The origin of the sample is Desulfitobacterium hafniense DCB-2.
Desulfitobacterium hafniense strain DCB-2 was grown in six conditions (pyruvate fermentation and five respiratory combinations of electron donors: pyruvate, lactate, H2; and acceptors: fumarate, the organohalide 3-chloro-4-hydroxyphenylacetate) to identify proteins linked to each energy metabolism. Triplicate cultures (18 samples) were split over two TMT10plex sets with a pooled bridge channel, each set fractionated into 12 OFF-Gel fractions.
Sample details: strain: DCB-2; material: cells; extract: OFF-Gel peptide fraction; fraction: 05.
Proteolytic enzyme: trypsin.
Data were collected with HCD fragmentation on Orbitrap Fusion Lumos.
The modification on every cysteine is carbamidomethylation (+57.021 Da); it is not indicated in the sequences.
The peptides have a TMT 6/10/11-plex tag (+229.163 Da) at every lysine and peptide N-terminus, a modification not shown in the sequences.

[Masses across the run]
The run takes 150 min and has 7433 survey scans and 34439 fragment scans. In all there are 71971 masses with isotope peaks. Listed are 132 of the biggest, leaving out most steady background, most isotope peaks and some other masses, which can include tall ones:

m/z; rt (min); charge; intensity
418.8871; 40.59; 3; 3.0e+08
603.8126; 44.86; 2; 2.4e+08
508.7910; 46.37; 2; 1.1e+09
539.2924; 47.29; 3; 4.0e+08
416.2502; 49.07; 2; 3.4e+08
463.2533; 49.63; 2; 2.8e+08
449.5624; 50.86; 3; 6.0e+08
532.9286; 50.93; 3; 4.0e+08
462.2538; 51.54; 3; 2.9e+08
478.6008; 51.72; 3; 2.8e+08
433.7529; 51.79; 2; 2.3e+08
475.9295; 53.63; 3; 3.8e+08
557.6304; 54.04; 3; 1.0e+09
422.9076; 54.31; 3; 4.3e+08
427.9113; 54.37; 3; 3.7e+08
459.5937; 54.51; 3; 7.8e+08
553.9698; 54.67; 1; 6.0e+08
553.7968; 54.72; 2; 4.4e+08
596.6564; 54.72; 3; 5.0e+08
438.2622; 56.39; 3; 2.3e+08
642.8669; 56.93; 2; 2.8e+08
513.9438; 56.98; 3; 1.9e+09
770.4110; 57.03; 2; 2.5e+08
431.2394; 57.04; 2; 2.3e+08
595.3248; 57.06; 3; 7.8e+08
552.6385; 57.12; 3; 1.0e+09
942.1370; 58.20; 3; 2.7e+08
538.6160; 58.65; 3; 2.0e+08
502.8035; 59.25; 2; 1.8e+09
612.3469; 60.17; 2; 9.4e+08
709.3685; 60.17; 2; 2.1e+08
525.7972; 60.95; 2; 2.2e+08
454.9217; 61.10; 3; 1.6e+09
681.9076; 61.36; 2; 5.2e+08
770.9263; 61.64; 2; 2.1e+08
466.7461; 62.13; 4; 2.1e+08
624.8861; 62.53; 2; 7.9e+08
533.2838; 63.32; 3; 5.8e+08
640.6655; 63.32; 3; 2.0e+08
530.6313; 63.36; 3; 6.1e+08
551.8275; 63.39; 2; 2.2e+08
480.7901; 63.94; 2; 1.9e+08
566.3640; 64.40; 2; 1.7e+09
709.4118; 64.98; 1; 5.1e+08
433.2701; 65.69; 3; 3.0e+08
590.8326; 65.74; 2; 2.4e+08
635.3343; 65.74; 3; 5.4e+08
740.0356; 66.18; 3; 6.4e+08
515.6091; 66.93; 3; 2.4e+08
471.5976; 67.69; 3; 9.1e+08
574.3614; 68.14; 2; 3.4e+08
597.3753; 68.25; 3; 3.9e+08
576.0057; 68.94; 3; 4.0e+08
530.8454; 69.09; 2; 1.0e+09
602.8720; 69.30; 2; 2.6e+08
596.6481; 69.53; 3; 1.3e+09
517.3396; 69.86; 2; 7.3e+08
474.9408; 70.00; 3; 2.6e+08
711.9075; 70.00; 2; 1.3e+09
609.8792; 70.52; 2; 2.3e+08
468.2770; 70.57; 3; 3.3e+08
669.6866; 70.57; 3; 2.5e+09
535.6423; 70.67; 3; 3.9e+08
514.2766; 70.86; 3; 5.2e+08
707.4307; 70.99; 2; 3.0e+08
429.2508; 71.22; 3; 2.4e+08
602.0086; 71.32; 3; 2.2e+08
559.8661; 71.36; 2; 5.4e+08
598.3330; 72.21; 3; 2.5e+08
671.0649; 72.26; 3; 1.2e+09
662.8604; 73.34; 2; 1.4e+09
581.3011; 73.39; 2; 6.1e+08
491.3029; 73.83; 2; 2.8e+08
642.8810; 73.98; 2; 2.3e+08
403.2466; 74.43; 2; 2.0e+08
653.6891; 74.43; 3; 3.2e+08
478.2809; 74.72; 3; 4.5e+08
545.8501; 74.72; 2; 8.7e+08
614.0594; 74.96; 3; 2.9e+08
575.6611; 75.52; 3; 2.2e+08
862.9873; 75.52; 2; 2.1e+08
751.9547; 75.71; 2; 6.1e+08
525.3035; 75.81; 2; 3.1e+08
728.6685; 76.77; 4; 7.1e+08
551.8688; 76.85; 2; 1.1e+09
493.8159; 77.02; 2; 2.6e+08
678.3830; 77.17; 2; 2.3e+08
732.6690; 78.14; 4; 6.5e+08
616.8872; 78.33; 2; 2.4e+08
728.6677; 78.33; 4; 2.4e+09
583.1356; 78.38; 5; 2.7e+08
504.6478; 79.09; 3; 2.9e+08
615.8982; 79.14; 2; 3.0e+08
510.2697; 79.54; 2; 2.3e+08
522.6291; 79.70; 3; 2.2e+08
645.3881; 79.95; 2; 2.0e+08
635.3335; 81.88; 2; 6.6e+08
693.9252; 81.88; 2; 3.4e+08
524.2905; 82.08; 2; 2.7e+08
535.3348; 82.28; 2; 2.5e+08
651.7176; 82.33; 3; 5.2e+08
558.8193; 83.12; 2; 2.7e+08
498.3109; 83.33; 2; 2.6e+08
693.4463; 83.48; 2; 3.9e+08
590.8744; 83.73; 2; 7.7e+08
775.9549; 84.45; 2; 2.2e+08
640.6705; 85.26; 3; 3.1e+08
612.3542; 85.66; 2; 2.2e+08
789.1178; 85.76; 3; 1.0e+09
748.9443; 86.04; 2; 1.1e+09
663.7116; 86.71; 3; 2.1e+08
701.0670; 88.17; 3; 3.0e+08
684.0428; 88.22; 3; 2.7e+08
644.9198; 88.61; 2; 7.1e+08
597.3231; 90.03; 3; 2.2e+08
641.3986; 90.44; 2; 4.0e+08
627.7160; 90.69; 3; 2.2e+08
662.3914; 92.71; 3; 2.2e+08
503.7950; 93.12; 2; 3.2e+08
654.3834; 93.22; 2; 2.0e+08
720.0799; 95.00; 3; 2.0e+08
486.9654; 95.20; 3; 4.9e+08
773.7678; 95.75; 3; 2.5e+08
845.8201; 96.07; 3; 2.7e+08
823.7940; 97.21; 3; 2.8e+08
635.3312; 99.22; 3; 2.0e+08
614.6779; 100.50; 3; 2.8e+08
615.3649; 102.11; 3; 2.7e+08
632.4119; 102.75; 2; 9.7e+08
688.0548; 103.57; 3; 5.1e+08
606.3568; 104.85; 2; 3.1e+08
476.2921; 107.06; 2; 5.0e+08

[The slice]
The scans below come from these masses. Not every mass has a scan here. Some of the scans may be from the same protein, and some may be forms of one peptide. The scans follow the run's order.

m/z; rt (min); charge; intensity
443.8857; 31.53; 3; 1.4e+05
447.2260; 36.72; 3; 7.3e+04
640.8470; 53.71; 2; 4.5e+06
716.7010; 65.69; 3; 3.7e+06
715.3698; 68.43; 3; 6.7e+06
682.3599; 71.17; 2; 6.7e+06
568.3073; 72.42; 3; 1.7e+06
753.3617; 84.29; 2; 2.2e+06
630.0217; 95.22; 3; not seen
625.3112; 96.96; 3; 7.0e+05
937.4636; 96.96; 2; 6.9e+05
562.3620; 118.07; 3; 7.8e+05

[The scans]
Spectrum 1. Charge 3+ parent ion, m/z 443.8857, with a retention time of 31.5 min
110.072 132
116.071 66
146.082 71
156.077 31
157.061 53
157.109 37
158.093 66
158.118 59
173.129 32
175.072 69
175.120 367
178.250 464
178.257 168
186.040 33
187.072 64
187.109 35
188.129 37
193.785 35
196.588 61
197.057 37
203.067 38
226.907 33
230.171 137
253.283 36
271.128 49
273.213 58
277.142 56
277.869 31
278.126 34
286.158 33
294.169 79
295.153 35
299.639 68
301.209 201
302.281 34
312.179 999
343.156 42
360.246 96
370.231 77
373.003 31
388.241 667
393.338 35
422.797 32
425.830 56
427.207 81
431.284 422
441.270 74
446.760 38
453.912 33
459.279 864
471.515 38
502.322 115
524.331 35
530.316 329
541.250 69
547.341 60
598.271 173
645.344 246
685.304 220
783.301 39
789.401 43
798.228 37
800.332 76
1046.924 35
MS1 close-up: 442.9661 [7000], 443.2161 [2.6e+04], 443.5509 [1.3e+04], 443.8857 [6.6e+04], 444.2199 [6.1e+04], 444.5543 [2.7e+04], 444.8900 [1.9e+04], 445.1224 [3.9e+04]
Likeliest peptide: ASAAN(+0.98)SGNDHR
Match confidence: 99%
From: Glutamine synthetase catalytic region (Dhaf_1327, B8G265)
Annotation:
- y1, 175.120
- y2, 312.179
- y3, 427.207
- y4, 541.250
- y4^2, 271.128
- y5, 598.271
- y5^2, 299.639
- y6, 685.304
- y6^2, 343.156
- y7, 800.332
- b1, 301.209
- b2, 388.241
- b3, 459.279
- b4, 530.316
- b5, 645.344
- b7, 789.401
- y1-H2O, 157.109
- y1-NH3, 158.093
- y2-H2O, 294.169
- y2-NH3, 295.153
- y7-NH3, 783.301
- b2-H2O, 370.231
- b3-H2O, 441.270
- a1, 273.213
- a2, 360.246
- a3, 431.284
- a4, 502.322
- internal N(+0.98)S-CO, 175.072
- internal AN(+0.98), 187.072
- internal N(+0.98)S, 203.067
- imm. H, 110.072
- tag ion, 230.171

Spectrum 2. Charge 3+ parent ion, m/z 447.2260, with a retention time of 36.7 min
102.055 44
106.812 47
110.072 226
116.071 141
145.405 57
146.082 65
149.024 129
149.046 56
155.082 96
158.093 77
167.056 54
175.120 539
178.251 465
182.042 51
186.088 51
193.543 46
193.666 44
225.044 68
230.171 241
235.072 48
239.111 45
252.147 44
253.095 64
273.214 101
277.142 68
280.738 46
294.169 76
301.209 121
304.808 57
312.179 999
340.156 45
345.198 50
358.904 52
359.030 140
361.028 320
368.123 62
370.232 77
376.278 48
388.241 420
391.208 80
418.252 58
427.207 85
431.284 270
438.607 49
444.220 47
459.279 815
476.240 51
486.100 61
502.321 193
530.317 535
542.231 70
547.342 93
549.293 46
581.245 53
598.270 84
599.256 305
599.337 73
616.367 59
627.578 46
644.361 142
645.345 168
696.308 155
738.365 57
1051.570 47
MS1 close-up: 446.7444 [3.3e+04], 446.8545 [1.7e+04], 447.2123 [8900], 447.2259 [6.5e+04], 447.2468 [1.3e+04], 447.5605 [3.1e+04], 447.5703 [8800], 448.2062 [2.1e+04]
Likeliest peptide: ASAANPGN(+0.98)DHR
Match confidence: 98%
From: a variant or close relative of Glutamine synthetase catalytic region (Dhaf_1327, B8G265)
Annotation:
- y1, 175.120
- y2, 312.179
- y3, 427.207
- y4, 542.231
- y5, 599.256
- y6, 696.308
- b1, 301.209
- b2, 388.241
- b3, 459.279
- b4, 530.317
- b5, 644.361
- y1-NH3, 158.093
- y2-H2O, 294.169
- y5-H2O, 581.245
- b2-H2O, 370.232
- a1, 273.214
- a3, 431.284
- a4, 502.321
- a5, 616.367
- internal PG, 155.082
- internal AN, 186.088
- internal DH, 253.095
- internal N(+0.98)DH, 368.123
- imm. H, 110.072
- tag ion, 230.171

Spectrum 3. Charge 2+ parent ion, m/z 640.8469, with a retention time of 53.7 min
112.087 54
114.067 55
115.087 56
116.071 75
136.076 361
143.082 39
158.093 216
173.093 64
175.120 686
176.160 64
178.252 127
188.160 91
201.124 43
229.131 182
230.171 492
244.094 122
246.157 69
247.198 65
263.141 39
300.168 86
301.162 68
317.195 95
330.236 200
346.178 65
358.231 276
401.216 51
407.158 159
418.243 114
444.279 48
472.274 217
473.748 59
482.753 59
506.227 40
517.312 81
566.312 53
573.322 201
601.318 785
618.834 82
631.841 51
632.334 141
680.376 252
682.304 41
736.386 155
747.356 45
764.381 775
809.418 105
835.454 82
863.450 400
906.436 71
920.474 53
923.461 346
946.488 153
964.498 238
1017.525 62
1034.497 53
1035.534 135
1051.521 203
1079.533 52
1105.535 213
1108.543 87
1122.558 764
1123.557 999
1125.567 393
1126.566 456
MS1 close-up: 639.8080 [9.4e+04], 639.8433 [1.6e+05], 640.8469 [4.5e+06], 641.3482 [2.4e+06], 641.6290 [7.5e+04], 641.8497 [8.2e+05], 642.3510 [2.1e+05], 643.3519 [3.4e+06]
Likeliest peptide: QNEYVTAAR
Match confidence: 99%
From: Binding-protein-dependent transport systems inner membrane component (Dhaf_3019, B8FZY1)
Annotation:
- y1, 175.120
- y2, 246.157
- y3, 317.195
- y4, 418.243
- y5, 517.312
- y6, 680.376
- y7, 809.418
- y8, 923.461
- b1, 358.231
- b2, 472.274
- b3, 601.318
- b4, 764.381
- b5, 863.450
- b6, 964.498
- b7, 1035.534
- y1-NH3, 158.093
- y2-NH3, 229.131
- y3-NH3, 300.168
- y4-NH3, 401.216
- y8-NH3, 906.436
- b4-NH3, 747.356
- b6-H2O, 946.488
- b7-H2O, 1017.525
- a1, 330.236
- a2, 444.279
- a3, 573.322
- a4, 736.386
- a5, 835.454
- parent-H2O^2, 631.841
- parent-NH3^2, 632.334
- internal AA-CO, 115.087
- internal AA, 143.082
- internal TA, 173.093
- internal VT, 201.124
- internal NE, 244.094
- internal YV, 263.141
- internal NEY, 407.158
- internal NEYV, 506.227
- imm. R-NH3, 112.087
- imm. Y, 136.076
- tag ion, 230.171

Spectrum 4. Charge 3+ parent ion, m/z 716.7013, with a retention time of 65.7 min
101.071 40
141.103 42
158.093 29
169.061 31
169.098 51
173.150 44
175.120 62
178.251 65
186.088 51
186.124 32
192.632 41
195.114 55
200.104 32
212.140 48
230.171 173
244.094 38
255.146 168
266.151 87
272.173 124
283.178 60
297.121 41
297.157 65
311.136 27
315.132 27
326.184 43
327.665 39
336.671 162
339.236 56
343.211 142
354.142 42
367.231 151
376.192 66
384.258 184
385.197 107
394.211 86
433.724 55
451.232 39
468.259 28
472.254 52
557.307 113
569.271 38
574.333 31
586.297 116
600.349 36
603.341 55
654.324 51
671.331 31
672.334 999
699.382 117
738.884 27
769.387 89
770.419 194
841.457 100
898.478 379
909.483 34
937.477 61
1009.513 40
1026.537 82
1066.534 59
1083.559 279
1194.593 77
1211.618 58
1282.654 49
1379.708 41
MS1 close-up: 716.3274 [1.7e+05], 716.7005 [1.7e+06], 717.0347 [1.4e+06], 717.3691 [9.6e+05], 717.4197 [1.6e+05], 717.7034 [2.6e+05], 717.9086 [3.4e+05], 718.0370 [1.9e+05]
Likeliest peptide: HW(+3.99)DPPAQGQGAALNEAPR
Match confidence: 90%
From: Nickel-dependent hydrogenase large subunit (Dhaf_3270, B8G2D8)
Annotation:
- y1, 175.120
- y2, 272.173
- y3, 343.211
- y4, 472.254
- y5, 586.297
- y6, 699.382
- y7, 770.419
- y8, 841.457
- y9, 898.478
- y10, 1026.537
- y11, 1083.559
- y12, 1211.618
- y13, 1282.654
- y14, 1379.708
- y15^2, 738.884
- b1, 367.231
- b2, 557.307
- b3, 672.334
- b3^2, 336.671
- b4, 769.387
- b4^2, 385.197
- b5^2, 433.724
- b6, 937.477
- b10^2, 654.324
- y1-NH3, 158.093
- y2-NH3, 255.146
- y3-NH3, 326.184
- y5-NH3, 569.271
- y10-NH3, 1009.513
- y11-NH3, 1066.534
- y12-NH3, 1194.593
- b3-H2O^2, 327.665
- b4-H2O^2, 376.192
- a1, 339.236
- a6, 909.483
- internal PA-CO, 141.103
- internal PA, 169.098
- internal QG, 186.088
- internal PP, 195.114
- internal AQ, 200.104
- internal NE, 244.094
- internal PPA, 266.151
- internal NEA-H2O, 297.121
- internal PAQ, 297.157
- internal NEA, 315.132
- internal PPAQ, 394.211
- internal PPAQG, 451.232
- imm. Q, 101.071
- tag ion, 230.171

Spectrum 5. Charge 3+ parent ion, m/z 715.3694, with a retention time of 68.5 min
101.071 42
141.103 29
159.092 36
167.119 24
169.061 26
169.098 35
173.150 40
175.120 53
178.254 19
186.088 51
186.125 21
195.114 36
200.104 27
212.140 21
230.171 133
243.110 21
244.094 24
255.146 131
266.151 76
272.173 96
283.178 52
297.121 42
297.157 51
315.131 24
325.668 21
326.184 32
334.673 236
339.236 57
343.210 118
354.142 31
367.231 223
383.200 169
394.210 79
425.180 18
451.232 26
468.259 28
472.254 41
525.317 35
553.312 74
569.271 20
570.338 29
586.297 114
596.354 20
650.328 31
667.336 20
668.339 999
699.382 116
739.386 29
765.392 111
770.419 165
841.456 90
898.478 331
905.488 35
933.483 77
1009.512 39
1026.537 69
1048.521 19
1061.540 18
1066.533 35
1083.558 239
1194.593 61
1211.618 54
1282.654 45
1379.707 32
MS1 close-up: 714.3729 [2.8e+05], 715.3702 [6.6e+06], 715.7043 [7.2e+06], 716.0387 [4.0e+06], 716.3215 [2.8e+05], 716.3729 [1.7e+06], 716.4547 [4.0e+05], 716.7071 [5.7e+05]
Compared with scan 4, the neutral mass is about 4.00 Da lighter. The peaks in common include that scan's y7, y8, y9, y10, y11, y12, y13 and y14. Moved by the same mass, divided by the ion's charge: scan 4's b2 to 553.312, b3 to 668.339, b3^2 to 334.673, b4 to 765.392, b4^2 to 383.200.
Likeliest peptide: HWDPPAQGQGAALNEAPR
Match confidence: 99%
From: Nickel-dependent hydrogenase large subunit (Dhaf_3270, B8G2D8)
Annotation:
- y1, 175.120
- y2, 272.173
- y3, 343.210
- y4, 472.254
- y5, 586.297
- y6, 699.382
- y7, 770.419
- y8, 841.456
- y9, 898.478
- y10, 1026.537
- y11, 1083.558
- y12, 1211.618
- y13, 1282.654
- y14, 1379.707
- b1, 367.231
- b2, 553.312
- b3, 668.339
- b3^2, 334.673
- b4, 765.392
- b4^2, 383.200
- b6, 933.483
- b7, 1061.540
- y2-NH3, 255.146
- y3-NH3, 326.184
- y5-NH3, 569.271
- y10-NH3, 1009.512
- y11-NH3, 1066.533
- y12-NH3, 1194.593
- b3-H2O, 650.328
- b3-H2O^2, 325.668
- a1, 339.236
- a2, 525.317
- a6, 905.488
- internal PA-CO, 141.103
- internal PP-CO, 167.119
- internal PA, 169.098
- internal QG, 186.088
- internal PP, 195.114
- internal AQ, 200.104
- internal GQG, 243.110
- internal NE, 244.094
- internal PPA, 266.151
- internal NEA-H2O, 297.121
- internal PAQ, 297.157
- internal NEA, 315.131
- internal PPAQ, 394.210
- internal PPAQG, 451.232
- imm. Q, 101.071
- imm. W, 159.092
- tag ion, 230.171

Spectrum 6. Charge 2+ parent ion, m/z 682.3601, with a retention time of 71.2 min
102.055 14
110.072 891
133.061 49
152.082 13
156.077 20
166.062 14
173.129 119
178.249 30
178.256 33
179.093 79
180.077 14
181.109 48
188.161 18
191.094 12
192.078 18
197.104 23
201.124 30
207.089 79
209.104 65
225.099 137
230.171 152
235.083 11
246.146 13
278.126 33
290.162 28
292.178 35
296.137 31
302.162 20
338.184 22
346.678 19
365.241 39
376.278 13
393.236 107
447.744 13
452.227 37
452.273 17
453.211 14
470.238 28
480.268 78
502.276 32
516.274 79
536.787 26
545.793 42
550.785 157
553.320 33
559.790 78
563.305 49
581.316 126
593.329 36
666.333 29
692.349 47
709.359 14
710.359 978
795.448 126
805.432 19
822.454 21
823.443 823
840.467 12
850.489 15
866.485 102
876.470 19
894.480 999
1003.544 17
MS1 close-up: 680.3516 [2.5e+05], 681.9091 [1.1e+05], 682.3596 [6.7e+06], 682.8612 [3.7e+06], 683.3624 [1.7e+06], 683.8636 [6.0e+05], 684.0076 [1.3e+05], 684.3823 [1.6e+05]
Likeliest peptide: YSTELAHSIN
Match confidence: 99%
From: Glutamine synthetase catalytic region (Dhaf_1327, B8G265)
Annotation:
- y1, 133.061
- y2, 246.146
- y4, 470.238
- b1, 393.236
- b2, 480.268
- b3, 581.316
- b4, 710.359
- b5, 823.443
- b6, 894.480
- b7^2, 516.274
- b8^2, 559.790
- y4-H2O, 452.227
- y4-NH3, 453.211
- b3-H2O, 563.305
- b4-H2O, 692.349
- b5-H2O, 805.432
- b6-H2O, 876.470
- b8-H2O^2, 550.785
- a1, 365.241
- a2, 452.273
- a3, 553.320
- a5, 795.448
- a6, 866.485
- internal SI-CO, 173.129
- internal AH-CO, 181.109
- internal HS-CO, 197.104
- internal SI, 201.124
- internal HS-H2O, 207.089
- internal AH, 209.104
- internal HS, 225.099
- internal AHS-H2O, 278.126
- internal AHS, 296.137
- internal HSI, 338.184
- imm. E, 102.055
- imm. H, 110.072
- tag ion, 230.171

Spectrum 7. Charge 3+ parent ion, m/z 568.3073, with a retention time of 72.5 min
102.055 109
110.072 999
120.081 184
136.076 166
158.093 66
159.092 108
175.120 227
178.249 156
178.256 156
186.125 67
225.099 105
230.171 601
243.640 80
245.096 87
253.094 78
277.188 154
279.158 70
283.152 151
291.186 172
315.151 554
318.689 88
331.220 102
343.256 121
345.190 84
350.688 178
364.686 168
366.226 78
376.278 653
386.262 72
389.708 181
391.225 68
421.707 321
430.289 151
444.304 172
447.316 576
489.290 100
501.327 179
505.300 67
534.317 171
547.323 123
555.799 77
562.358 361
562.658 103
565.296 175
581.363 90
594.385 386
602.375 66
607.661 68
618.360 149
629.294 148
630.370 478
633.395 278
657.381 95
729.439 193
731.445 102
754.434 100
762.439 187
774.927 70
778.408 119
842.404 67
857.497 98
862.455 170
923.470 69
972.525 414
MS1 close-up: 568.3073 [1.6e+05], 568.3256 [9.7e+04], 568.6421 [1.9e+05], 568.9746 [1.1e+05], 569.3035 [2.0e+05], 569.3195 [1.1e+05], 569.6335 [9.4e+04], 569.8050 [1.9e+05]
Likeliest peptide: M(+15.99)HDVNVEAWK
Match confidence: 95%
From: a variant or close relative of Glutamine synthetase catalytic region (Dhaf_1327, B8G265)
Annotation:
- y1, 376.278
- y2, 562.358
- y3, 633.395
- y4, 762.439
- b3, 629.294
- b3^2, 315.151
- b4^2, 364.686
- b5, 842.404
- b5^2, 421.707
- b3-CH4SO, 565.296
- b5-CH4SO, 778.408
- b6-H2O, 923.470
- imm. E, 102.055
- imm. H, 110.072
- imm. W, 159.092
- tag ion, 230.171

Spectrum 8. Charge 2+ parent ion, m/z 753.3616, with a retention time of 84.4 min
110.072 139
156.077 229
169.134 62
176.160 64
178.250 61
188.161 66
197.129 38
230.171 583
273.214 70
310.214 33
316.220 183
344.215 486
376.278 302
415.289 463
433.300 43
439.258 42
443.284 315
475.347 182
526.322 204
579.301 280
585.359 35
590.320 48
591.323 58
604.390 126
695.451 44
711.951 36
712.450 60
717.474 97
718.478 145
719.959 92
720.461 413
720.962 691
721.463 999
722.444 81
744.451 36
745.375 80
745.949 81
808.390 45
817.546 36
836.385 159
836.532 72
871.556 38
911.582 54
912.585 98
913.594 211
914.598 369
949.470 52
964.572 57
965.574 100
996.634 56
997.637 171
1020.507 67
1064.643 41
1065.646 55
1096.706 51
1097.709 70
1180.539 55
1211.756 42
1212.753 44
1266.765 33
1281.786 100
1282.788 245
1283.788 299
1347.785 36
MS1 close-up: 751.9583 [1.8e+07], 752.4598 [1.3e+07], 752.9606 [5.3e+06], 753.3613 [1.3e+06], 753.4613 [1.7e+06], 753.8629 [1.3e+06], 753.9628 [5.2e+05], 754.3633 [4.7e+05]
Likeliest peptide: SFDPCLACAVH
Match confidence: 65%
From: Nickel-dependent hydrogenase large subunit (Dhaf_3270, B8G2D8), if the peptide is right
Annotation:
- y1, 156.077
- b3, 579.301
- b5, 836.385
- b6, 949.470
- b7, 1020.507
- b8, 1180.539
- a5, 808.390
- imm. H, 110.072
- tag ion, 230.171

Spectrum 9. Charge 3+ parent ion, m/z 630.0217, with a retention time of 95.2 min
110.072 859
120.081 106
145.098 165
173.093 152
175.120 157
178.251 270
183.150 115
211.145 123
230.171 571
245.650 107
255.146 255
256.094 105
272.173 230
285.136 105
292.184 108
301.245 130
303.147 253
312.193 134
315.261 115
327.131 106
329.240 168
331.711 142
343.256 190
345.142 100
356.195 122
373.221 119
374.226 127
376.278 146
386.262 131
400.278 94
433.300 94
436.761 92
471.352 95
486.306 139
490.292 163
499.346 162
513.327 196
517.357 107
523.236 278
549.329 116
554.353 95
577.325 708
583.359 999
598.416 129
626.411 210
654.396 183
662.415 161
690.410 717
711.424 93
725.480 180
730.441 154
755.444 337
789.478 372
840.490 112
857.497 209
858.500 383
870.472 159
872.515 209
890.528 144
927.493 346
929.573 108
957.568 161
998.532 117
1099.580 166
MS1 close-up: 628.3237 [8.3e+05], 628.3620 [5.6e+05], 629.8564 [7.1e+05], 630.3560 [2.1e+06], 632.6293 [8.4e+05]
Likeliest peptide: IM(+15.99)SLVTAGDTAPLTPR
Match confidence: 99%
From: Nickel-dependent hydrogenase large subunit (Dhaf_3270, B8G2D8)
Annotation:
- y1, 175.120
- y2, 272.173
- y3, 373.221
- y4, 486.306
- y5, 583.359
- y5^2, 292.184
- y6, 654.396
- y7, 755.444
- y8, 870.472
- y9, 927.493
- y10, 998.532
- y11, 1099.580
- b1, 343.256
- b2, 490.292
- b3, 577.325
- b4, 690.410
- b5, 789.478
- b6, 890.528
- y2-NH3, 255.146
- y3-NH3, 356.195
- b3-CH4SO, 513.327
- b4-CH4SO, 626.411
- b5-CH4SO, 725.480
- b6-H2O, 872.515
- a1, 315.261
- a3, 549.329
- a4, 662.415
- internal TA-CO, 145.098
- internal TA, 173.093
- internal PL-CO, 183.150
- internal PL, 211.145
- internal PLT, 312.193
- internal TAGD, 345.142
- tag ion, 230.171

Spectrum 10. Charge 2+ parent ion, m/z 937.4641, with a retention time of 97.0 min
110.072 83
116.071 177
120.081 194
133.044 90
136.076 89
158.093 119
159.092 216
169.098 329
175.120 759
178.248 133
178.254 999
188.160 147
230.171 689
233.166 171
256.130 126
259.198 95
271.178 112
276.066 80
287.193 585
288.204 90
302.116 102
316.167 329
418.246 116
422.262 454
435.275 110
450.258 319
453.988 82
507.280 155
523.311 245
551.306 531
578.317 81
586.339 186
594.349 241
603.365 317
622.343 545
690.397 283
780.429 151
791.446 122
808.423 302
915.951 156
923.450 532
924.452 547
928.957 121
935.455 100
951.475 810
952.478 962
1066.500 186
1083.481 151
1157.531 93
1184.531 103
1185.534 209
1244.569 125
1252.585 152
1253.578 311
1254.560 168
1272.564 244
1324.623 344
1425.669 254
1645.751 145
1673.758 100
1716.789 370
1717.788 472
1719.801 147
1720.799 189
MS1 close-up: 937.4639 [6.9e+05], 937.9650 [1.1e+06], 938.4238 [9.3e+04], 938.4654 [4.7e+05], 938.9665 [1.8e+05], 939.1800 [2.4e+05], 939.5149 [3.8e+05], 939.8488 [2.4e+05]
Likeliest peptide: GYTAWDCTSPAFLR
Match confidence: 99%
From: Glutamine synthetase catalytic region (Dhaf_1327, B8G265)
Annotation:
- y1, 175.120
- y2, 288.204
- y3, 435.275
- y5, 603.365
- y6, 690.397
- y7, 791.446
- y8, 951.475
- y9, 1066.500
- y10, 1252.585
- b1, 287.193
- b2, 450.258
- b3, 551.306
- b4, 622.343
- b5, 808.423
- b6, 923.450
- b7, 1083.481
- b8, 1184.531
- y1-NH3, 158.093
- y2-NH3, 271.178
- y3-NH3, 418.246
- y5-NH3, 586.339
- a1, 259.198
- a2, 422.262
- a3, 523.311
- a4, 594.349
- a5, 780.429
- parent-NH3^2, 928.957
- internal PA, 169.098
- internal SPA, 256.130
- internal DC, 276.066
- internal WD, 302.116
- internal PAF, 316.167
- imm. F, 120.081
- imm. C(cam), 133.044
- imm. Y, 136.076
- imm. W, 159.092
- tag ion, 230.171
- b6 13C, 924.452
- y8 13C, 952.478

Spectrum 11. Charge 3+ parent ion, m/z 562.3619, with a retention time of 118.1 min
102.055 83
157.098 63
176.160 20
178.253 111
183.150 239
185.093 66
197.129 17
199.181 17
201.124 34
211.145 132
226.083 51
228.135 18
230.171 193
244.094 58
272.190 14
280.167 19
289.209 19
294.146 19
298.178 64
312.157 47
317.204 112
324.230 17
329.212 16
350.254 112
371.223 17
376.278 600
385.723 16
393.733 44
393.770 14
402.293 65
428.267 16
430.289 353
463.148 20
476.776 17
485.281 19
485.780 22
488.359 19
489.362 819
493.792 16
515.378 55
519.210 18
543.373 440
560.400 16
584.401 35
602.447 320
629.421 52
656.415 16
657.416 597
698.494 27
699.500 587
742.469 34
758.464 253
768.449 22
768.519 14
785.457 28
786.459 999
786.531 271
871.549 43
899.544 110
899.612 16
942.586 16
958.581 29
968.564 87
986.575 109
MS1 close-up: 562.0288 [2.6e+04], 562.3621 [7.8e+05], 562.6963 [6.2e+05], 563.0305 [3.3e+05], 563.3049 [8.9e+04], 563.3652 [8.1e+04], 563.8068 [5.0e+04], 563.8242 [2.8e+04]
Likeliest peptide: SLLNEISPLLK
Match confidence: 99%
From: Glutamine synthetase catalytic region (Dhaf_1327, B8G265)
Annotation:
- y1, 376.278
- y2, 489.362
- y3, 602.447
- y4, 699.500
- y4^2, 350.254
- y5, 786.531
- y5^2, 393.770
- y6, 899.612
- b1, 317.204
- b2, 430.289
- b3, 543.373
- b4, 657.416
- b5, 786.459
- b6, 899.544
- b7, 986.575
- y5-H2O, 768.519
- b5-H2O, 768.449
- b7-H2O, 968.564
- a1, 289.209
- a2, 402.293
- a3, 515.378
- a4, 629.421
- a5, 758.464
- a6, 871.549
- a7, 958.581
- internal SP-CO, 157.098
- internal PL-CO, 183.150
- internal SP, 185.093
- internal IS, 201.124
- internal PL, 211.145
- internal NE-H2O, 226.083
- internal LN, 228.135
- internal NE, 244.094
- internal ISP-H2O, 280.167
- internal ISP, 298.178
- internal PLL, 324.230
- imm. E, 102.055
- tag ion, 230.171

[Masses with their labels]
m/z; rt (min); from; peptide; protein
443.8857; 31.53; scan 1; ASAAN(+0.98)SGNDHR; Glutamine synthetase catalytic region (B8G265)
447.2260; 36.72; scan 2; ASAANPGN(+0.98)DHR; a variant or close relative of Glutamine synthetase catalytic region (B8G265)
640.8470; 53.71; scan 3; QNEYVTAAR; Binding-protein-dependent transport systems inner membrane component (B8FZY1)
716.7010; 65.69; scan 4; HW(+3.99)DPPAQGQGAALNEAPR; Nickel-dependent hydrogenase large subunit (B8G2D8)
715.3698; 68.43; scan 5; HWDPPAQGQGAALNEAPR; Nickel-dependent hydrogenase large subunit (B8G2D8)
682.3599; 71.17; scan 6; YSTELAHSIN; Glutamine synthetase catalytic region (B8G265)
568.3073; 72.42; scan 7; M(+15.99)HDVNVEAWK; a variant or close relative of Glutamine synthetase catalytic region (B8G265)
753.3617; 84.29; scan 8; SFDPCLACAVH (uncertain); Nickel-dependent hydrogenase large subunit (B8G2D8), if the peptide is right
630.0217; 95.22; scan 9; IM(+15.99)SLVTAGDTAPLTPR; Nickel-dependent hydrogenase large subunit (B8G2D8)
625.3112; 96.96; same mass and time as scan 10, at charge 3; GYTAWDCTSPAFLR; Glutamine synthetase catalytic region (B8G265)
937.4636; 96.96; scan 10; GYTAWDCTSPAFLR; Glutamine synthetase catalytic region (B8G265)
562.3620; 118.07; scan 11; SLLNEISPLLK; Glutamine synthetase catalytic region (B8G265)

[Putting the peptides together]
- Scans 1, 2, 6, 7, 10 and 11: 6 peptides of Glutamine synthetase catalytic region (Dhaf_1327, B8G265) or of its close relatives.
- Scans 4, 5 and 9: 2 peptides of Nickel-dependent hydrogenase large subunit (Dhaf_3270, B8G2D8). These scans cover residues 139-154 and 416-433 of its 517 residues. Scan 8 may belong here too.